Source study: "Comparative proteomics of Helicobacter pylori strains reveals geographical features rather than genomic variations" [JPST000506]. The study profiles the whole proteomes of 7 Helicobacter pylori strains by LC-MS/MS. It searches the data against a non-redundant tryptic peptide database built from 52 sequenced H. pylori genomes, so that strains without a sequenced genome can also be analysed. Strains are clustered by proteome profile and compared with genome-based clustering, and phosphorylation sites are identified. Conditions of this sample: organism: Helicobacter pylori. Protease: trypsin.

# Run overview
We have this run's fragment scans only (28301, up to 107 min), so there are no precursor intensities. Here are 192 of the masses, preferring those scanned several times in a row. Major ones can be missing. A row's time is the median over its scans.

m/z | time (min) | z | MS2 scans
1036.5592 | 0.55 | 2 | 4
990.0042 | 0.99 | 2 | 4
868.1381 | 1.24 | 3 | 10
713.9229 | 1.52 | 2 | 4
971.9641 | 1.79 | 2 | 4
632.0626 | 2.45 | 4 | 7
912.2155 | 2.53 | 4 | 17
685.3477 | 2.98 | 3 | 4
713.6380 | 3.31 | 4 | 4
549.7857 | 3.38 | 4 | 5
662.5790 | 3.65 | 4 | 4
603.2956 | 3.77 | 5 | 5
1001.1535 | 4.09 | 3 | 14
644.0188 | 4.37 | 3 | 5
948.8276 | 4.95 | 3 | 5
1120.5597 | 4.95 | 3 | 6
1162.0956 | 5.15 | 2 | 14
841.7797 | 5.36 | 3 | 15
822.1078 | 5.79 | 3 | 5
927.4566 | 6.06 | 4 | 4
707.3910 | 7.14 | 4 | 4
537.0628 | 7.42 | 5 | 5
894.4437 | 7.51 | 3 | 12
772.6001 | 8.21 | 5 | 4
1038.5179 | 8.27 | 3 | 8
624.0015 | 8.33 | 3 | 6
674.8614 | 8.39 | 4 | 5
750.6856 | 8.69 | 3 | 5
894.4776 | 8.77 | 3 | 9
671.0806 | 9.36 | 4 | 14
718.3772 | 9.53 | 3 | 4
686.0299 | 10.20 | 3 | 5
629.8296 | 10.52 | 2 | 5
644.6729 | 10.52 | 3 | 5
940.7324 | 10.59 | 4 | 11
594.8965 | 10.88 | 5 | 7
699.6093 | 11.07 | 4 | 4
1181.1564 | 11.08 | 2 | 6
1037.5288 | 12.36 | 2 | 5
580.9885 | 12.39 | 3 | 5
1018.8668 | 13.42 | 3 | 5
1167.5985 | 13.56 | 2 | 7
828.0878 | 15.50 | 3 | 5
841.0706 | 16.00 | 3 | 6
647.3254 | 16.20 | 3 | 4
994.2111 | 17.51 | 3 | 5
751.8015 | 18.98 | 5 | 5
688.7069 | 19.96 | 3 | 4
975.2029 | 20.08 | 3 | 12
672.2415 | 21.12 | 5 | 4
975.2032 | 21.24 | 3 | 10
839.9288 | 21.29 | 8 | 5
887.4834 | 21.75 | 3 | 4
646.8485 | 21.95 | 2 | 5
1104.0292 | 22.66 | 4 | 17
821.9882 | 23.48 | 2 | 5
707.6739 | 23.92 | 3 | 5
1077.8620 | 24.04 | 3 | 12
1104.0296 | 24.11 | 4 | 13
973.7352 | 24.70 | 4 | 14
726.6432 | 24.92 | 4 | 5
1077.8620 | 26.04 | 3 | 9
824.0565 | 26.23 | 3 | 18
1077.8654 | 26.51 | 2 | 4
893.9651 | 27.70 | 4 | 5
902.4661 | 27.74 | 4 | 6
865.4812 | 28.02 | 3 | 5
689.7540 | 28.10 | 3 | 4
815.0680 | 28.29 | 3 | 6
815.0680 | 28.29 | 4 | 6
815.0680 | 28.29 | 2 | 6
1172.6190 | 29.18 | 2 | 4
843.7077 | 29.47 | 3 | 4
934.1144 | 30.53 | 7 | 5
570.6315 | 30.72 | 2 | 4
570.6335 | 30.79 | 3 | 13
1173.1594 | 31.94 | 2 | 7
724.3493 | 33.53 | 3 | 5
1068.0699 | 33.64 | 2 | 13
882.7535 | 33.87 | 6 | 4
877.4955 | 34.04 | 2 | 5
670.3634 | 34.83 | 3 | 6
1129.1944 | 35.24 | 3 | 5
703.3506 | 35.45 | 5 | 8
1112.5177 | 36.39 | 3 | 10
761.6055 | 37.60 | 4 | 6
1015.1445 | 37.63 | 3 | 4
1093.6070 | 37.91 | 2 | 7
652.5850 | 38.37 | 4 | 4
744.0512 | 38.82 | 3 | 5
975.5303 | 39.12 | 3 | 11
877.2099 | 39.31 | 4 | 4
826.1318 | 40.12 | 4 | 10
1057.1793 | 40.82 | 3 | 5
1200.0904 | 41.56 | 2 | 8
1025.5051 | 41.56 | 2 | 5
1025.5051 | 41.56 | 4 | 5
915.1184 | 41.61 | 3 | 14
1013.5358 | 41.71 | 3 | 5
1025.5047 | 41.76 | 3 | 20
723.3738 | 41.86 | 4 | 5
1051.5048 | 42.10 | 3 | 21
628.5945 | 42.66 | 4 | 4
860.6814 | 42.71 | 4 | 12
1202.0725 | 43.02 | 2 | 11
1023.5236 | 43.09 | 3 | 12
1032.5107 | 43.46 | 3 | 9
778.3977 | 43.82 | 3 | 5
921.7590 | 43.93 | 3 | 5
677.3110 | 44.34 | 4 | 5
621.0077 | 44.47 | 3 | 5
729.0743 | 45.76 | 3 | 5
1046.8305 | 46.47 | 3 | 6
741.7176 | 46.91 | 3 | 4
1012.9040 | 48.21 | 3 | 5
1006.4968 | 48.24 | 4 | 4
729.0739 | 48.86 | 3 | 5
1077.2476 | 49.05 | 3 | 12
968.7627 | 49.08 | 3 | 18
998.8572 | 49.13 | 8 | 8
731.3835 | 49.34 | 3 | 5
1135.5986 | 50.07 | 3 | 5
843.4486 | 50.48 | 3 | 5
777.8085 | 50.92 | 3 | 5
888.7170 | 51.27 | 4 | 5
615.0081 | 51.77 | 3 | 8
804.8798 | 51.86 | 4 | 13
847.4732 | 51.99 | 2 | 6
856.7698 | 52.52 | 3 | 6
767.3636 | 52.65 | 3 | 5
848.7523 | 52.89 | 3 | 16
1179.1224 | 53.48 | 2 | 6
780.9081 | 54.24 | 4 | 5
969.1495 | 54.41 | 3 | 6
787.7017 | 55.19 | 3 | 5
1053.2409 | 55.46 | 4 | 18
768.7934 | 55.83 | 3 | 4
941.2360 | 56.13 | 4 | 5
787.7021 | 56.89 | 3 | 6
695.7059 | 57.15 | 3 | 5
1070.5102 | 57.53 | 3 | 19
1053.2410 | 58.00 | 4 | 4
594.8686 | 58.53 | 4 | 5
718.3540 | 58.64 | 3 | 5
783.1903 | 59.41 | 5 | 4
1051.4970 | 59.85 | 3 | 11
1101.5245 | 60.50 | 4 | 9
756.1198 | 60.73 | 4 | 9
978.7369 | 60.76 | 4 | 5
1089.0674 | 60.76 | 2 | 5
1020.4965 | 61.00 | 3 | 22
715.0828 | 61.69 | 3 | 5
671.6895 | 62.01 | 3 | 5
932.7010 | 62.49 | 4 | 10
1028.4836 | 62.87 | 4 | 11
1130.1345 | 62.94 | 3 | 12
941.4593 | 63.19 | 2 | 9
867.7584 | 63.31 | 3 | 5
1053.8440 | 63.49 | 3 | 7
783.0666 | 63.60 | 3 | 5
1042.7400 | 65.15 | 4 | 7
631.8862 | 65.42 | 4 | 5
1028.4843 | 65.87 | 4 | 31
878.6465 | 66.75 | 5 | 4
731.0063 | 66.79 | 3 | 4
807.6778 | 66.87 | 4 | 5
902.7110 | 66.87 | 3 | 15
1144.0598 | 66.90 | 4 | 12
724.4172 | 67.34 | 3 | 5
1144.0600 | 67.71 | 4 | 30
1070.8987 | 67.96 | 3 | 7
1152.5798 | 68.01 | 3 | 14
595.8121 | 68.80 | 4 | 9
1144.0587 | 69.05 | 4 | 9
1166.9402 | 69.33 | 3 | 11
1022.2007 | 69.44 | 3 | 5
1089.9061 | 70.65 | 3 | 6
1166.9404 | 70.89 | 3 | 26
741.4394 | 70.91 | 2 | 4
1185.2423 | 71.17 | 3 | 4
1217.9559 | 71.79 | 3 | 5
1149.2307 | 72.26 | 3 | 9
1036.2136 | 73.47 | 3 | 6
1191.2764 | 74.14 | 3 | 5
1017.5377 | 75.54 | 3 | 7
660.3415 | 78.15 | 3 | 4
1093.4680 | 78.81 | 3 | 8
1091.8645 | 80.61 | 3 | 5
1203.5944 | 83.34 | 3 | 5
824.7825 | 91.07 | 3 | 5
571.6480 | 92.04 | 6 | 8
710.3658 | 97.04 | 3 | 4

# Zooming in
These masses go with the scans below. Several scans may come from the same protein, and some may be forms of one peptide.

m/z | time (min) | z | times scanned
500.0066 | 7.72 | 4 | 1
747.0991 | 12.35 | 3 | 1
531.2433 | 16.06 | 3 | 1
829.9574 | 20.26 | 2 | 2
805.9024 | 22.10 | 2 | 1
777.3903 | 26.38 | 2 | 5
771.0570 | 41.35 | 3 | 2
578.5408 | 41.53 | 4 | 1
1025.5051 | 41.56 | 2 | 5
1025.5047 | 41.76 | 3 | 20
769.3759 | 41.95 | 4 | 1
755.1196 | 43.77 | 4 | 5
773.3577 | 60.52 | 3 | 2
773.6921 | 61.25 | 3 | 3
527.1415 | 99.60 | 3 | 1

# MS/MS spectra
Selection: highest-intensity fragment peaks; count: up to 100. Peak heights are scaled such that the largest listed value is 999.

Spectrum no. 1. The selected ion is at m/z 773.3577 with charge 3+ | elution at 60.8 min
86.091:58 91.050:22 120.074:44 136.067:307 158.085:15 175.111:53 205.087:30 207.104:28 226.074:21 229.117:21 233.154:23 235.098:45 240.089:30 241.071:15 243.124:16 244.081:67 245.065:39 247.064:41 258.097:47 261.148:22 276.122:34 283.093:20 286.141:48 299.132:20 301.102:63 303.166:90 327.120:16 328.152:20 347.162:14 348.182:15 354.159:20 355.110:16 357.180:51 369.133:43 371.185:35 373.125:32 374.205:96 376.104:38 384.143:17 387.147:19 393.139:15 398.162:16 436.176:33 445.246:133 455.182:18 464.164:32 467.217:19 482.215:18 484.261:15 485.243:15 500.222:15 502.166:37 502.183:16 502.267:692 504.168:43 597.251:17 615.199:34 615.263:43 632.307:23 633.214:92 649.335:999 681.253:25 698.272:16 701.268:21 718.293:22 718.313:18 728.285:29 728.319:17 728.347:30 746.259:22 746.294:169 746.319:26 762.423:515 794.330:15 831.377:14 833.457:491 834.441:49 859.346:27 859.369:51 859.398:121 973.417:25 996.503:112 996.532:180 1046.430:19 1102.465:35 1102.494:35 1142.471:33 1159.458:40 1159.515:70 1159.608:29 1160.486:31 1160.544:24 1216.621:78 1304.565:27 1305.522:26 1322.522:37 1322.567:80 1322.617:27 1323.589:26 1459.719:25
Proposed peptide: MDEQELINEGYYAIFGAAGAR (secure, 99%)
From: Aconitate hydratase B (acnB, Q9ZL64)
Peak labels:
m/z 243.124: y(6)-NH3 2+
m/z 357.180: y(4)-NH3
m/z 387.147: internal-EQE
m/z 445.246: y(5)
m/z 485.243: y(6)-NH3
m/z 502.267: y(6)
m/z 504.168: b(4)
m/z 615.199: b(5)-H2O
m/z 632.307: y(7)-NH3
m/z 633.214: b(5)
m/z 649.335: y(7)
m/z 728.285: b(6)-H2O
m/z 746.294: b(6)
m/z 762.423: y(8)
m/z 833.457: y(9)
m/z 834.441: y(16)-H2O 2+
m/z 859.398: b(7)
m/z 973.417: b(8)
m/z 996.532: y(10)
m/z 1102.465: b(9)
m/z 1142.471: b(10)-NH3
m/z 1159.515: b(10)
m/z 1159.608: y(11)
m/z 1216.621: y(12)
m/z 1304.565: b(11)-H2O
m/z 1305.522: b(11)-NH3
m/z 1322.567: b(11)
m/z 1459.719: y(14)

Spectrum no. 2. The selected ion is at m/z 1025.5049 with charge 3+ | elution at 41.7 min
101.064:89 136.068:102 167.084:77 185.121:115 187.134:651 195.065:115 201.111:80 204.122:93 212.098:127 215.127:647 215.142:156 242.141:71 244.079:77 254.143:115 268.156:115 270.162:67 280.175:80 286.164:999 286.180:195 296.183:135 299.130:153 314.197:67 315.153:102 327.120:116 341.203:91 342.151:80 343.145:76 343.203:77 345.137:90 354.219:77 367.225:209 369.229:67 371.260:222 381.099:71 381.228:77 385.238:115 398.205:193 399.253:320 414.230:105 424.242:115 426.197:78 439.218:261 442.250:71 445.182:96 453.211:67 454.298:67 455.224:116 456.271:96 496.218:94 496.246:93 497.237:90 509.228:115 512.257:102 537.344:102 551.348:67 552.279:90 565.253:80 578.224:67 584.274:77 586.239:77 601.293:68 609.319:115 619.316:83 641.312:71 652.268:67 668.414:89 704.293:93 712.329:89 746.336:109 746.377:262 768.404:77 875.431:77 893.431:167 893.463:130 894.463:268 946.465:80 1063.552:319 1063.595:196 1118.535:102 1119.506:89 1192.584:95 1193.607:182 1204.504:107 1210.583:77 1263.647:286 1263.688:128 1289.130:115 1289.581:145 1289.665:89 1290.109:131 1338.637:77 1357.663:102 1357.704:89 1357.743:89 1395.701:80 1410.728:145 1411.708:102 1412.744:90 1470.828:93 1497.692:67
Proposed peptide: TIALVGLGDQDTYSETFAEGIFH[Carbamidomethyl]IYEK (outside chance, 20%); or TIALVGLGDQDTYSETFAEGIFHIYE[Carbamidomethyl]K (outside chance, 15%)
From: a variant or close relative of Flavodoxin (fldA, Q9ZK53), if the peptide is right
Peak labels (top candidate):
m/z 215.142: b(2)
m/z 286.180: b(3)
m/z 399.253: b(4)
m/z 439.218: y(3)
m/z 537.344: b(6)-H2O
m/z 746.377: y(5)
m/z 875.431: y(6)-H2O
m/z 893.463: y(6)
m/z 1063.552: y(8)
m/z 1192.584: y(9)
m/z 1263.647: y(10)
m/z 1338.637: y(23) 2+
m/z 1410.728: y(11)

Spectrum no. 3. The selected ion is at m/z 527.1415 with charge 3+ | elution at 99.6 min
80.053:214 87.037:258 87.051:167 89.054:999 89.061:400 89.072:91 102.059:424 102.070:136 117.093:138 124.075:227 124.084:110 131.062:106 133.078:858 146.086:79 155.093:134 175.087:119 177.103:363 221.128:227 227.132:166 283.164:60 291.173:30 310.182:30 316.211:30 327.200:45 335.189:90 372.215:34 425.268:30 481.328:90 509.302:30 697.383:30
Proposed peptide: unknown

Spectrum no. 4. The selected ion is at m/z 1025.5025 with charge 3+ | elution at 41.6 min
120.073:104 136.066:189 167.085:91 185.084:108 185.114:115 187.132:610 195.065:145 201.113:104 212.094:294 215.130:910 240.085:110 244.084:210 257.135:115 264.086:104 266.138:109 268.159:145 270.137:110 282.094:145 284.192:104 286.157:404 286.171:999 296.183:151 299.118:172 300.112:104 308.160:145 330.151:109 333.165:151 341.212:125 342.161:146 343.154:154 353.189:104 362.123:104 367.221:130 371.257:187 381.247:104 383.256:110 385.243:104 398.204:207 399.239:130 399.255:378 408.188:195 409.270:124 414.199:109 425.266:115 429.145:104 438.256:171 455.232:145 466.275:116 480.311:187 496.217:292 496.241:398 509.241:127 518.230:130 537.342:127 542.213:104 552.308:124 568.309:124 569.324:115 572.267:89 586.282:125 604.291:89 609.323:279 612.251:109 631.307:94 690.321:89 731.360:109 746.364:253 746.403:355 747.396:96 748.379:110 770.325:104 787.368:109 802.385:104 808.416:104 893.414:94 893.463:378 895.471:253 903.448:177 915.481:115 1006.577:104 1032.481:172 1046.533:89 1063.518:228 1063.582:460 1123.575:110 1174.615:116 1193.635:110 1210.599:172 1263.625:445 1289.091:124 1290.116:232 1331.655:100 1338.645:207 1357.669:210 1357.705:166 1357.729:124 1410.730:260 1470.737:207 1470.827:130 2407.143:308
Proposed peptide: TIALVGLGDQDTYSETFAEGIFHIYE[Carbamidomethyl]K (outside chance, 30%); or TIALVGLGDQDTYSETFAEGIFHIYEK[Carbamidomethyl] (outside chance, 5%)
From: a variant or close relative of Flavodoxin (fldA, Q9ZK53), if the peptide is right
Peak labels (top candidate):
m/z 286.171: b(3)
m/z 381.247: b(4)-H2O
m/z 399.255: b(4)
m/z 414.199: internal-LGDQ
m/z 480.311: b(5)-H2O
m/z 496.241: y(3)
m/z 537.342: b(6)-H2O
m/z 609.323: y(4)
m/z 893.463: y(6)
m/z 1046.533: y(8)-NH3
m/z 1263.625: y(10)
m/z 1289.091: y(22) 2+
m/z 1290.116: b(24) 2+
m/z 1338.645: y(23) 2+
m/z 1410.730: y(11)

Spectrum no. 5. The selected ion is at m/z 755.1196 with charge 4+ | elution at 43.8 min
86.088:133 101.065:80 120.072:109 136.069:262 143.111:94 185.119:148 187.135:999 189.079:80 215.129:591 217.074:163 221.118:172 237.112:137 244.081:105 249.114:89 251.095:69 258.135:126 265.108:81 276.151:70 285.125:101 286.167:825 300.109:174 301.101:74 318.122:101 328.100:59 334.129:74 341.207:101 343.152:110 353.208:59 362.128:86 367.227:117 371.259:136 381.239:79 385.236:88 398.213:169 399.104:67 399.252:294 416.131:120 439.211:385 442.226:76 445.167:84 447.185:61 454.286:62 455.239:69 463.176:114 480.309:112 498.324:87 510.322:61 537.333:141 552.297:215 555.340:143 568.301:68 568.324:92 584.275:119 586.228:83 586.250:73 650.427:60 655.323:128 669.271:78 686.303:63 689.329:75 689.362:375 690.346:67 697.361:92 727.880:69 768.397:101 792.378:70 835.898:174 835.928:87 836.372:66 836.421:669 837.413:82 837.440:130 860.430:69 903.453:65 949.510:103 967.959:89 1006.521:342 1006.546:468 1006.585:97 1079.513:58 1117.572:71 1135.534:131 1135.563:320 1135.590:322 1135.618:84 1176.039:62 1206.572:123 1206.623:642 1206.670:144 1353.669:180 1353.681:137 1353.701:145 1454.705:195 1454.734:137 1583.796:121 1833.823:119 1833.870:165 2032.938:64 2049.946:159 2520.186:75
Proposed peptide: TIALVGLGDQDTYSETFAEGIFHIYEK (secure, 99%)
From: a variant or close relative of Flavodoxin (fldA, Q9ZK53)
Peak labels:
m/z 276.151: y(2)
m/z 439.211: y(3)
m/z 455.239: internal-GIFH
m/z 480.309: b(5)-H2O
m/z 498.324: b(5)
m/z 537.333: b(6)-H2O
m/z 552.297: y(4)
m/z 555.340: b(6)
m/z 568.301: y(9) 2+
m/z 650.427: b(7)-H2O
m/z 689.362: y(5)
m/z 727.880: y(12) 2+
m/z 792.378: y(13) 2+
m/z 835.898: y(14) 2+
m/z 836.421: y(6)
m/z 949.510: y(7)
m/z 967.959: y(16) 2+
m/z 1006.546: y(8)
m/z 1117.572: y(9)-H2O
m/z 1135.590: y(9)
m/z 1206.623: y(10)
m/z 1353.681: y(11)
m/z 1454.734: y(12)
m/z 1583.796: y(13)
m/z 1833.870: y(15)
m/z 2032.938: y(17)-NH3
m/z 2049.946: y(17)
m/z 2520.186: y(22)

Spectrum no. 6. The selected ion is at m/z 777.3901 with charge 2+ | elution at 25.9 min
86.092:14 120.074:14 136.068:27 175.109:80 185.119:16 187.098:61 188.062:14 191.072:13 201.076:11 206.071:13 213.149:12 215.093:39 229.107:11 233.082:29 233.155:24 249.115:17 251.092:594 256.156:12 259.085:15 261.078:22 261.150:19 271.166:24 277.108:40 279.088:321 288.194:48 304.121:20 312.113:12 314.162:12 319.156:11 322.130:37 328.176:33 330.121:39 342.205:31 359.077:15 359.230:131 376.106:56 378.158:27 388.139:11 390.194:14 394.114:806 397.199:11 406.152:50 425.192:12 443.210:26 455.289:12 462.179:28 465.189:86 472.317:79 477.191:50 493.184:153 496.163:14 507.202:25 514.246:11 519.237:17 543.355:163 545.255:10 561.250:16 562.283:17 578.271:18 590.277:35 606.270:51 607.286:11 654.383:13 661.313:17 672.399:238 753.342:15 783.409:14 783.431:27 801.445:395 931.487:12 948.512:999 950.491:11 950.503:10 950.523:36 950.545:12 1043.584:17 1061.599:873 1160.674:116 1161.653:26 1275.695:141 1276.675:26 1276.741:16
Proposed peptide: DYDVLFEEAIALR (secure, 99%)
From: 26 kDa antigen (F7218_02555, Q93SI8)
Peak labels:
m/z 443.210: internal-EEAI
m/z 455.289: y(4)-NH3
m/z 472.317: y(4)
m/z 493.184: b(4)
m/z 543.355: y(5)
m/z 606.270: b(5)
m/z 654.383: y(6)-H2O
m/z 672.399: y(6)
m/z 753.342: b(6)
m/z 783.431: y(7)-H2O
m/z 801.445: y(7)
m/z 931.487: y(8)-NH3
m/z 948.512: y(8)
m/z 1043.584: y(9)-H2O
m/z 1061.599: y(9)
m/z 1160.674: y(10)
m/z 1275.695: y(11)

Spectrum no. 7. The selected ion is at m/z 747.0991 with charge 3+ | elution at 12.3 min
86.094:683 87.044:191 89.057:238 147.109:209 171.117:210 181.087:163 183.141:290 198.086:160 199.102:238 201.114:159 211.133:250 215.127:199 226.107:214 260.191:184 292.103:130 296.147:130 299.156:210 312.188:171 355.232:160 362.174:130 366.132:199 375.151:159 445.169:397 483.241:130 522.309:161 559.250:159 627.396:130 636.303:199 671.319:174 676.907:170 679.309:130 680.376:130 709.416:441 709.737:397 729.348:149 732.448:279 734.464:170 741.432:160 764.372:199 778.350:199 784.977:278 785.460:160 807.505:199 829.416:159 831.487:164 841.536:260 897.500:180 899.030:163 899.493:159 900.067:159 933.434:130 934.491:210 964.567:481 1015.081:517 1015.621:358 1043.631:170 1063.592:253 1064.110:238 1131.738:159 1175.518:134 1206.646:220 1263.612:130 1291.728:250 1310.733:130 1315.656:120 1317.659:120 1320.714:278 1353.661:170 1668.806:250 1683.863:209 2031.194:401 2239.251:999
Proposed peptide: LPTMDIGGPRAPLISLYIALK (probable, 90%)
From: a variant or close relative of ABC transporter substrate-binding protein (HG562_07875, A0AAE7TS00)
Peak labels:
m/z 86.094: immonium L/I
m/z 312.188: b(3)
m/z 741.432: precursor-NH3 3+
m/z 784.977: y(15) 2+
m/z 807.505: y(7)
m/z 841.536: y(16) 2+
m/z 899.030: y(17) 2+
m/z 964.567: y(18) 2+
m/z 1015.081: y(19) 2+
m/z 1063.592: y(20) 2+
m/z 1206.646: b(12)

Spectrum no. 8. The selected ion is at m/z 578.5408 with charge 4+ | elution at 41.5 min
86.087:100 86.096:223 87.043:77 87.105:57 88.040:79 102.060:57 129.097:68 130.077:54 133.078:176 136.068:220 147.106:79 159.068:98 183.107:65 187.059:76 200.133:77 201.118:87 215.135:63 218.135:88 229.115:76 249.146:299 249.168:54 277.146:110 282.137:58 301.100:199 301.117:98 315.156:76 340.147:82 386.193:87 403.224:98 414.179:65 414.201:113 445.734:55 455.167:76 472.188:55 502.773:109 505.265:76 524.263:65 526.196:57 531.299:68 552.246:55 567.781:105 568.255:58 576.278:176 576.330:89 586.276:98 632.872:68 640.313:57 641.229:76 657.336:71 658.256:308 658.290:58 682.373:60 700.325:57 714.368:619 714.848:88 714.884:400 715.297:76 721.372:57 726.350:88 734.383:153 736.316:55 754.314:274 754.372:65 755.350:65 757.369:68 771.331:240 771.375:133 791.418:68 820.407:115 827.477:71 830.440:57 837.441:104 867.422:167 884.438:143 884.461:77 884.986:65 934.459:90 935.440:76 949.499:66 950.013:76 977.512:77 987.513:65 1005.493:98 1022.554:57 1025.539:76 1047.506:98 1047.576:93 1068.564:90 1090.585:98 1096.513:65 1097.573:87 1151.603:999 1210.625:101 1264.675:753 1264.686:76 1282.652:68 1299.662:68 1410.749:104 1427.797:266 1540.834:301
Proposed peptide: DANLEDLLYLFNRPAYANAK (secure, 99%)
From: Outer membrane protein (BIZ48_05735, A0A1Q9J8M4)
Peak labels:
m/z 86.096: immonium L/I
m/z 88.040: a(1)
m/z 301.117: b(3)
m/z 403.224: y(4)
m/z 414.201: b(4)
m/z 502.773: y(9) 2+
m/z 505.265: internal-DLLY
m/z 567.781: y(10)-NH3 2+
m/z 641.229: b(6)-NH3
m/z 658.256: b(6)
m/z 714.368: y(12) 2+
m/z 734.383: y(7)
m/z 754.314: b(7)-NH3
m/z 827.477: y(14) 2+
m/z 867.422: b(8)-NH3
m/z 884.438: b(8)
m/z 884.986: y(15) 2+
m/z 949.499: y(16) 2+
m/z 987.513: y(9)-NH3
m/z 1047.506: b(9)
m/z 1151.603: y(10)
m/z 1264.675: y(11)
m/z 1410.749: y(12)-NH3
m/z 1540.834: y(13)

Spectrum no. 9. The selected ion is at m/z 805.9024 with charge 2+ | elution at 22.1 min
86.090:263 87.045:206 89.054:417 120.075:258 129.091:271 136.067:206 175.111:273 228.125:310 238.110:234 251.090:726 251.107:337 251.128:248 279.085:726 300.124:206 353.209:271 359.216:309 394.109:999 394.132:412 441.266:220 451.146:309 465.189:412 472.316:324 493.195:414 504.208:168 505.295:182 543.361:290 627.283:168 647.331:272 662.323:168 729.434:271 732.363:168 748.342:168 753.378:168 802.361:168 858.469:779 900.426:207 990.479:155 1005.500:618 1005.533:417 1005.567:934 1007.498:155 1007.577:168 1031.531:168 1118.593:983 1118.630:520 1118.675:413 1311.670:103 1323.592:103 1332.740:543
Against scan 6, the neutral mass is about 57.02 Da heavier. Recurring here: scan 6's b(4), y(4) and y(5). Shifted by that mass: scan 6's y(6) to 729.434, y(7) to 858.469, y(8) to 1005.533, y(9) to 1118.630, y(11) to 1332.740.
Proposed peptide: DYDVLFEE[Carbamidomethyl]AIALR (favoured, 70%)
From: 26 kDa antigen (F7218_02555, Q93SI8), if the peptide is right
Peak labels:
m/z 251.107: a(2)
m/z 394.132: b(3)
m/z 472.316: y(4)
m/z 493.195: b(4)
m/z 543.361: y(5)
m/z 729.434: y(6)
m/z 858.469: y(7)
m/z 1005.533: y(8)
m/z 1118.630: y(9)
m/z 1323.592: b(11)
m/z 1332.740: y(11)

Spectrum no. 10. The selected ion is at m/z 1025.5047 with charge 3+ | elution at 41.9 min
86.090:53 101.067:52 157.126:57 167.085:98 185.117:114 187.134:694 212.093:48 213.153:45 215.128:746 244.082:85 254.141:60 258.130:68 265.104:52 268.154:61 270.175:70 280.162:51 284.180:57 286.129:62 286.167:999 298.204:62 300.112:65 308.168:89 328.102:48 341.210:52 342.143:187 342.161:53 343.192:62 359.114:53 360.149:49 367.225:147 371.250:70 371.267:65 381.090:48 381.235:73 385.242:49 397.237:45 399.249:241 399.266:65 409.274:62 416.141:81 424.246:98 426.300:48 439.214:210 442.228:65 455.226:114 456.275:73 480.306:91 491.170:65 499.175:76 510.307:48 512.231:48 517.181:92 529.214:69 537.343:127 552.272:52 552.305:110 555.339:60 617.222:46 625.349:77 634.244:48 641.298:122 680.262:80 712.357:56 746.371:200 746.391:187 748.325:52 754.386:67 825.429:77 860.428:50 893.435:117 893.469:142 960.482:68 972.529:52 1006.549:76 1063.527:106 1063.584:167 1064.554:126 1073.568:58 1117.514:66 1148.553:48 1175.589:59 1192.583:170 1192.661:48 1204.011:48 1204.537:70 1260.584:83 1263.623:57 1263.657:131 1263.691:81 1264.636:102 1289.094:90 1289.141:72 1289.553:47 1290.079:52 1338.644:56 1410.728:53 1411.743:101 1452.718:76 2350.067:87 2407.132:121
Proposed peptide: TIALVGLGDQDTYSETFAEGIFH[Carbamidomethyl]IYEK (uncertain, 40%)
From: a variant or close relative of Flavodoxin (fldA, Q9ZK53), if the peptide is right
Peak labels:
m/z 371.267: a(4)
m/z 399.266: b(4)
m/z 439.214: y(3)
m/z 537.343: b(6)-H2O
m/z 552.305: y(4)
m/z 555.339: b(6)
m/z 746.391: y(5)
m/z 893.435: y(6)
m/z 1006.549: y(7)
m/z 1175.589: y(9)-NH3
m/z 1192.583: y(9)
m/z 1260.584: y(21) 2+
m/z 1263.623: y(10)
m/z 1289.094: y(22) 2+
m/z 1338.644: y(23) 2+
m/z 1410.728: y(11)
m/z 2350.067: y(19)

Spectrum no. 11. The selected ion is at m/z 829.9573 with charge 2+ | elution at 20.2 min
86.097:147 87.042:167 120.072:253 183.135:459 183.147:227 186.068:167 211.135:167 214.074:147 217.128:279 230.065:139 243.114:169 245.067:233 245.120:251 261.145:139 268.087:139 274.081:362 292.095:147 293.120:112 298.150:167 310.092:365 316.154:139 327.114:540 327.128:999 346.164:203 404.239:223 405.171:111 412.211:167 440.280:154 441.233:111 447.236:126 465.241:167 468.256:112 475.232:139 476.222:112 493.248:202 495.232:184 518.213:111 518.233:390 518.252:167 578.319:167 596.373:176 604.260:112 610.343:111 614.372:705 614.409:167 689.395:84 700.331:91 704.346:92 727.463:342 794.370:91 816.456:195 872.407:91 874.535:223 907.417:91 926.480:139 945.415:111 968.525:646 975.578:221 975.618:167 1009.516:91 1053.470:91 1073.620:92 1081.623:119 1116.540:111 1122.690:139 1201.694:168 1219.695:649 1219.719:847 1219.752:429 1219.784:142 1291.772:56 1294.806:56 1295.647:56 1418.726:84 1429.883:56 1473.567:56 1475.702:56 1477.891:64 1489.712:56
Proposed peptide: DNPIPFTFLPISGLK (probable, 90%)
From: ATP-binding protein (EGW01_08245, A0A3N5D3J9)
Peak labels:
m/z 86.097: immonium L/I
m/z 327.128: b(3)
m/z 596.373: y(6)-H2O
m/z 610.343: y(11) 2+
m/z 614.372: y(6)
m/z 727.463: y(7)
m/z 874.535: y(8)
m/z 975.578: y(9)
m/z 1201.694: y(11)-H2O
m/z 1219.719: y(11)

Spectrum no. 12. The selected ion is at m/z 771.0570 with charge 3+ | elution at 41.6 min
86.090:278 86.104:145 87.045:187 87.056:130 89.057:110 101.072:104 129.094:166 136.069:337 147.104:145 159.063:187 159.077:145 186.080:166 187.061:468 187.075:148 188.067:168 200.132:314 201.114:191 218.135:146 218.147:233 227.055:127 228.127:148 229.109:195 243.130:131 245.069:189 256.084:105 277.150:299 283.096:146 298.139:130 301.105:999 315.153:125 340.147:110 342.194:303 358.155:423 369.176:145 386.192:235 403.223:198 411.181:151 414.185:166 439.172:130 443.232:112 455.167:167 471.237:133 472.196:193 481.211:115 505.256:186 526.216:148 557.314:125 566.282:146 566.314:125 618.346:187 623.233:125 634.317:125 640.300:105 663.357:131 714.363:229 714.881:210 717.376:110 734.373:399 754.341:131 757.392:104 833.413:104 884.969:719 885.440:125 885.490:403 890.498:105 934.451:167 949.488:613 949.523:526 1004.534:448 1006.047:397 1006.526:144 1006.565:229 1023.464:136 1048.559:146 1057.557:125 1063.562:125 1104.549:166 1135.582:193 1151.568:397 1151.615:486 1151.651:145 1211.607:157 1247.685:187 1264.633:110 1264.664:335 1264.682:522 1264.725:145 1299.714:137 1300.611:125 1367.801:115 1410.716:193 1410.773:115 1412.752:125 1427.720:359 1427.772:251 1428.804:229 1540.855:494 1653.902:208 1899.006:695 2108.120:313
The same neutral mass as scan 8, at another charge and at about the same time. The peaks in common include scan 8's y(4), y(7), y(10), y(11), y(12) 2+, y(13), y(15) 2+ and y(16) 2+.
Proposed peptide: DANLEDLLYLFNRPAYANAK (secure, 99%)
From: Outer membrane protein (BIZ48_05735, A0A1Q9J8M4)
Peak labels:
m/z 87.056: immonium N
m/z 159.077: a(2)
m/z 218.147: y(2)
m/z 403.223: y(4)
m/z 526.216: b(5)-NH3
m/z 566.282: y(5)
m/z 714.363: y(12) 2+
m/z 734.373: y(7)
m/z 884.969: y(15) 2+
m/z 890.498: y(8)
m/z 949.488: y(16) 2+
m/z 1004.534: y(9)
m/z 1006.047: y(17) 2+
m/z 1151.615: y(10)
m/z 1264.682: y(11)
m/z 1410.716: y(12)-NH3
m/z 1427.720: y(12)
m/z 1540.855: y(13)
m/z 1653.902: y(14)
m/z 2108.120: y(18)-NH3

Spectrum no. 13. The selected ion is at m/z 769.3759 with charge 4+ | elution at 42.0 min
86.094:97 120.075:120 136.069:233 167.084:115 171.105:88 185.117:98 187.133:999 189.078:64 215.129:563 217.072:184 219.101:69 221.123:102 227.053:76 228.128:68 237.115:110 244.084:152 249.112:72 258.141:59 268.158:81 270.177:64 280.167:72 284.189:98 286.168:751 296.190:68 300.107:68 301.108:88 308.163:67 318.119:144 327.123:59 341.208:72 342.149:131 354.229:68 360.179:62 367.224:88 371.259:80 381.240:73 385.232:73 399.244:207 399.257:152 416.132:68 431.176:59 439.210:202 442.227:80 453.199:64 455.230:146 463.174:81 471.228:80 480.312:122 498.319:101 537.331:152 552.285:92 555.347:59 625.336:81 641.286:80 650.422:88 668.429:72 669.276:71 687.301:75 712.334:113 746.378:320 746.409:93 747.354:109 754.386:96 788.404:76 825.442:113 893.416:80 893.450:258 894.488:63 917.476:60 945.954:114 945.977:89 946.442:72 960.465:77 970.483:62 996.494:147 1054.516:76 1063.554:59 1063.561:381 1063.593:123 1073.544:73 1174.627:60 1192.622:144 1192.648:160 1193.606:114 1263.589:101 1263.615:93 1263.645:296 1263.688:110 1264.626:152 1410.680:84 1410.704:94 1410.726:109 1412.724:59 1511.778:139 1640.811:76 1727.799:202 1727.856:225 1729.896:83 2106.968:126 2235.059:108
Compared with scan 5, this peptide measures about 57.03 Da heavier. The peaks in common include that scan's b(5), b(6) and y(3). Moved by the same mass: that scan's y(5) to 746.378, y(6) to 893.450, y(8) to 1063.554, y(9) to 1192.622, y(10) to 1263.645.
Proposed peptide: TIALVGLGDQDTYSETFAEGIFH[Carbamidomethyl]IYEK (favoured, 70%)
From: a variant or close relative of Flavodoxin (fldA, Q9ZK53), if the peptide is right
Peak labels:
m/z 86.094: immonium L/I
m/z 258.141: y(2)-H2O
m/z 399.257: b(4)
m/z 439.210: y(3)
m/z 480.312: b(5)-H2O
m/z 498.319: b(5)
m/z 537.331: b(6)-H2O
m/z 555.347: b(6)
m/z 650.422: b(7)-H2O
m/z 668.429: b(7)
m/z 746.378: y(5)
m/z 893.450: y(6)
m/z 945.954: y(15) 2+
m/z 1063.554: y(8)
m/z 1192.622: y(9)
m/z 1263.645: y(10)
m/z 1410.704: y(11)
m/z 1511.778: y(12)
m/z 1640.811: y(13)
m/z 1727.856: y(14)
m/z 2106.968: y(17)
m/z 2235.059: y(18)

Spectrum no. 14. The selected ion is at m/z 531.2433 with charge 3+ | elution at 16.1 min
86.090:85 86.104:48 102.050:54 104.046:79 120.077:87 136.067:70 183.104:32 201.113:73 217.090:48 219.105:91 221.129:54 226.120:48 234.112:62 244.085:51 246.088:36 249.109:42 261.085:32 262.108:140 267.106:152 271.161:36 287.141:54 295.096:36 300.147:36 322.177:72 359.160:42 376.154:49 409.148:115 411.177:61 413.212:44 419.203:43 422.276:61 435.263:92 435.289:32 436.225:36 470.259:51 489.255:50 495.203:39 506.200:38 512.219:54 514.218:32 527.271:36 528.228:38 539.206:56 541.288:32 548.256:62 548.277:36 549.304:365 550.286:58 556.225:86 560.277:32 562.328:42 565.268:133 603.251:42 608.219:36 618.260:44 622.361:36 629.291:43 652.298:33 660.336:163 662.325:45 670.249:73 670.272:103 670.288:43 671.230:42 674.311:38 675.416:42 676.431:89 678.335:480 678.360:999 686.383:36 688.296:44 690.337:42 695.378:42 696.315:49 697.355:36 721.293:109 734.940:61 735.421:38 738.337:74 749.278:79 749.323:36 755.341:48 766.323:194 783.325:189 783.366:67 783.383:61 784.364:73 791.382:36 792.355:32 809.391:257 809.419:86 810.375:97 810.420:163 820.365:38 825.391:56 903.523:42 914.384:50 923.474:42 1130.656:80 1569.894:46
Proposed peptide: YMNFNLMENFRL (secure, 99%)
From: Aconitate hydratase B (acnB, Q9ZL64)
Peak labels:
m/z 409.148: b(3)
m/z 435.263: y(3)
m/z 528.228: a(4)
m/z 539.206: b(4)-NH3
m/z 549.304: y(4)
m/z 556.225: b(4)
m/z 660.336: y(5)-H2O
m/z 670.272: b(5)
m/z 678.360: y(5)
m/z 766.323: b(6)-NH3
m/z 791.382: y(6)-H2O
m/z 792.355: y(6)-NH3
m/z 809.391: y(6)
m/z 914.384: b(7)

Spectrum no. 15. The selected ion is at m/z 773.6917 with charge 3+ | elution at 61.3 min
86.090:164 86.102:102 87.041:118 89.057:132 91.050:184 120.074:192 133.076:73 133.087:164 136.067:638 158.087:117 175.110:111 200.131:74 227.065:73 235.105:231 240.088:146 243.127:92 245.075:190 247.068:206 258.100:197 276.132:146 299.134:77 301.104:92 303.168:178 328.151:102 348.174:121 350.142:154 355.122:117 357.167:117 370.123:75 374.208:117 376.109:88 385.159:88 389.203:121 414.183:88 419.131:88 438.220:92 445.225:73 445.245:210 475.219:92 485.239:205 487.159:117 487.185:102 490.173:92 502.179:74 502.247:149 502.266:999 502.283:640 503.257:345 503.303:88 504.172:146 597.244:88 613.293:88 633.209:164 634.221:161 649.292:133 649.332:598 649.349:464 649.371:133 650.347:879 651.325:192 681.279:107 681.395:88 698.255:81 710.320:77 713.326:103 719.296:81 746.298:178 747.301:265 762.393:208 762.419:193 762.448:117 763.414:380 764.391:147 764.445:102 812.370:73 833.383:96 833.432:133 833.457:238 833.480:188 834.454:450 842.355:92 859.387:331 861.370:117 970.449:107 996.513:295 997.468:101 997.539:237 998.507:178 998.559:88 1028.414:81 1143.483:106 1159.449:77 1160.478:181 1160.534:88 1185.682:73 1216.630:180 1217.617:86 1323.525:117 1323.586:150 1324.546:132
Proposed peptide: MDEQELINEGYYAIFGAAGAR with an M+1 precursor (uncertain, 45%); or MDEQELIN[Deamidated]EGYYAIFGAAGAR (uncertain, 40%)
From: Aconitate hydratase B (acnB, Q9ZL64)
Peak labels (top candidate):
m/z 243.127: y(6)-NH3 2+
m/z 276.132: internal-FGA
m/z 374.208: y(4)
m/z 376.109: b(3)
m/z 445.245: y(5)
m/z 485.239: y(6)-NH3
m/z 487.159: b(4)-NH3
m/z 502.266: y(6)
m/z 504.172: b(4)
m/z 633.209: b(5)
m/z 649.349: y(7)
m/z 650.347: y(7) M+1
m/z 746.298: b(6)
m/z 747.301: b(6) M+1
m/z 762.419: y(8)
m/z 833.457: y(9)
m/z 834.454: y(9) M+1
m/z 842.355: b(7)-NH3
m/z 859.387: b(7)
m/z 996.513: y(10)
m/z 1216.630: y(12)

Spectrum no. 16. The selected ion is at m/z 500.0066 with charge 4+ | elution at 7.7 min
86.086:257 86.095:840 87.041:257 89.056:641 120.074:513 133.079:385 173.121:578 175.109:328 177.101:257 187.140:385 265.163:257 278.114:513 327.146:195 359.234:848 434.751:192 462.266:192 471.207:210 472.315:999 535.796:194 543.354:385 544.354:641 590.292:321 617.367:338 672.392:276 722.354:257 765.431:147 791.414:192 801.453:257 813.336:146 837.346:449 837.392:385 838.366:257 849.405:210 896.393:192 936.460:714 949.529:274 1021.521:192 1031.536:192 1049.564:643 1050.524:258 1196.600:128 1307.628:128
Relative to scan 6, the neutral mass is about 443.23 Da heavier. Recurring here: that scan's y(5), y(6) and y(7). Shifted by that mass: scan 6's b(6) to 1196.600 (b(10) here).
Proposed peptide: SISRDYDVLFEEAIALR (probable, 90%)
From: 26 kDa antigen (F7218_02555, Q93SI8)
Peak labels:
m/z 86.095: immonium L/I
m/z 359.234: y(3)
m/z 543.354: y(5)
m/z 590.292: b(10)-NH3 2+
m/z 672.392: y(6)
m/z 722.354: b(6)
m/z 801.453: y(7)
m/z 936.460: b(8)
m/z 1031.536: b(9)-H2O
m/z 1196.600: b(10)
m/z 1307.628: b(11)-H2O

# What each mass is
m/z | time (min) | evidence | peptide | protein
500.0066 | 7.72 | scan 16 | SISRDYDVLFEEAIALR | 26 kDa antigen (Q93SI8)
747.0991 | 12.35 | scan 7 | LPTMDIGGPRAPLISLYIALK | a variant or close relative of ABC transporter substrate-binding protein (A0AAE7TS00)
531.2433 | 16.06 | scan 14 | YMNFNLMENFRL | acnB
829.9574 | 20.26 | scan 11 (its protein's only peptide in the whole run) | DNPIPFTFLPISGLK | ATP-binding protein (A0A3N5D3J9) (rests on one peptide)
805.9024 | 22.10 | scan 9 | DYDVLFEE[Carbamidomethyl]AIALR (uncertain) | 26 kDa antigen (Q93SI8), if the peptide is right
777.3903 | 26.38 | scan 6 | DYDVLFEEAIALR | 26 kDa antigen (Q93SI8)
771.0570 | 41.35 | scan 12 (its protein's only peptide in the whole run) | DANLEDLLYLFNRPAYANAK | Outer membrane protein (A0A1Q9J8M4) (rests on one peptide)
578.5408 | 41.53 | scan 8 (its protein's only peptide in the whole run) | DANLEDLLYLFNRPAYANAK | Outer membrane protein (A0A1Q9J8M4) (rests on one peptide)
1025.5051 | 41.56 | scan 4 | TIALVGLGDQDTYSETFAEGIFHIYE[Carbamidomethyl]K (only a guess) | a variant or close relative of fldA, if the peptide is right
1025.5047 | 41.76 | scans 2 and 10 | TIALVGLGDQDTYSETFAEGIFH[Carbamidomethyl]IYEK (only a guess) | a variant or close relative of fldA, if the peptide is right
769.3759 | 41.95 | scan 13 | TIALVGLGDQDTYSETFAEGIFH[Carbamidomethyl]IYEK (uncertain) | a variant or close relative of fldA, if the peptide is right
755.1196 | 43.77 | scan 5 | TIALVGLGDQDTYSETFAEGIFHIYEK | a variant or close relative of fldA
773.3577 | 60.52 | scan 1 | MDEQELINEGYYAIFGAAGAR | acnB
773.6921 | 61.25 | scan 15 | MDEQELINEGYYAIFGAAGAR with an M+1 precursor (uncertain) | acnB
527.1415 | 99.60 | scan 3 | unassigned | -

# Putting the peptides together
- Scans 1, 14 and 15: 2 peptides of Aconitate hydratase B (acnB, Q9ZL64). These scans cover residues 740-760 and 841-852 of its 852 residues.
- Scans 6 and 16: 2 peptides of 26 kDa antigen (F7218_02555, Q93SI8). These scans cover residues 108-124 of its 198 residues. Scan 9 may belong here too.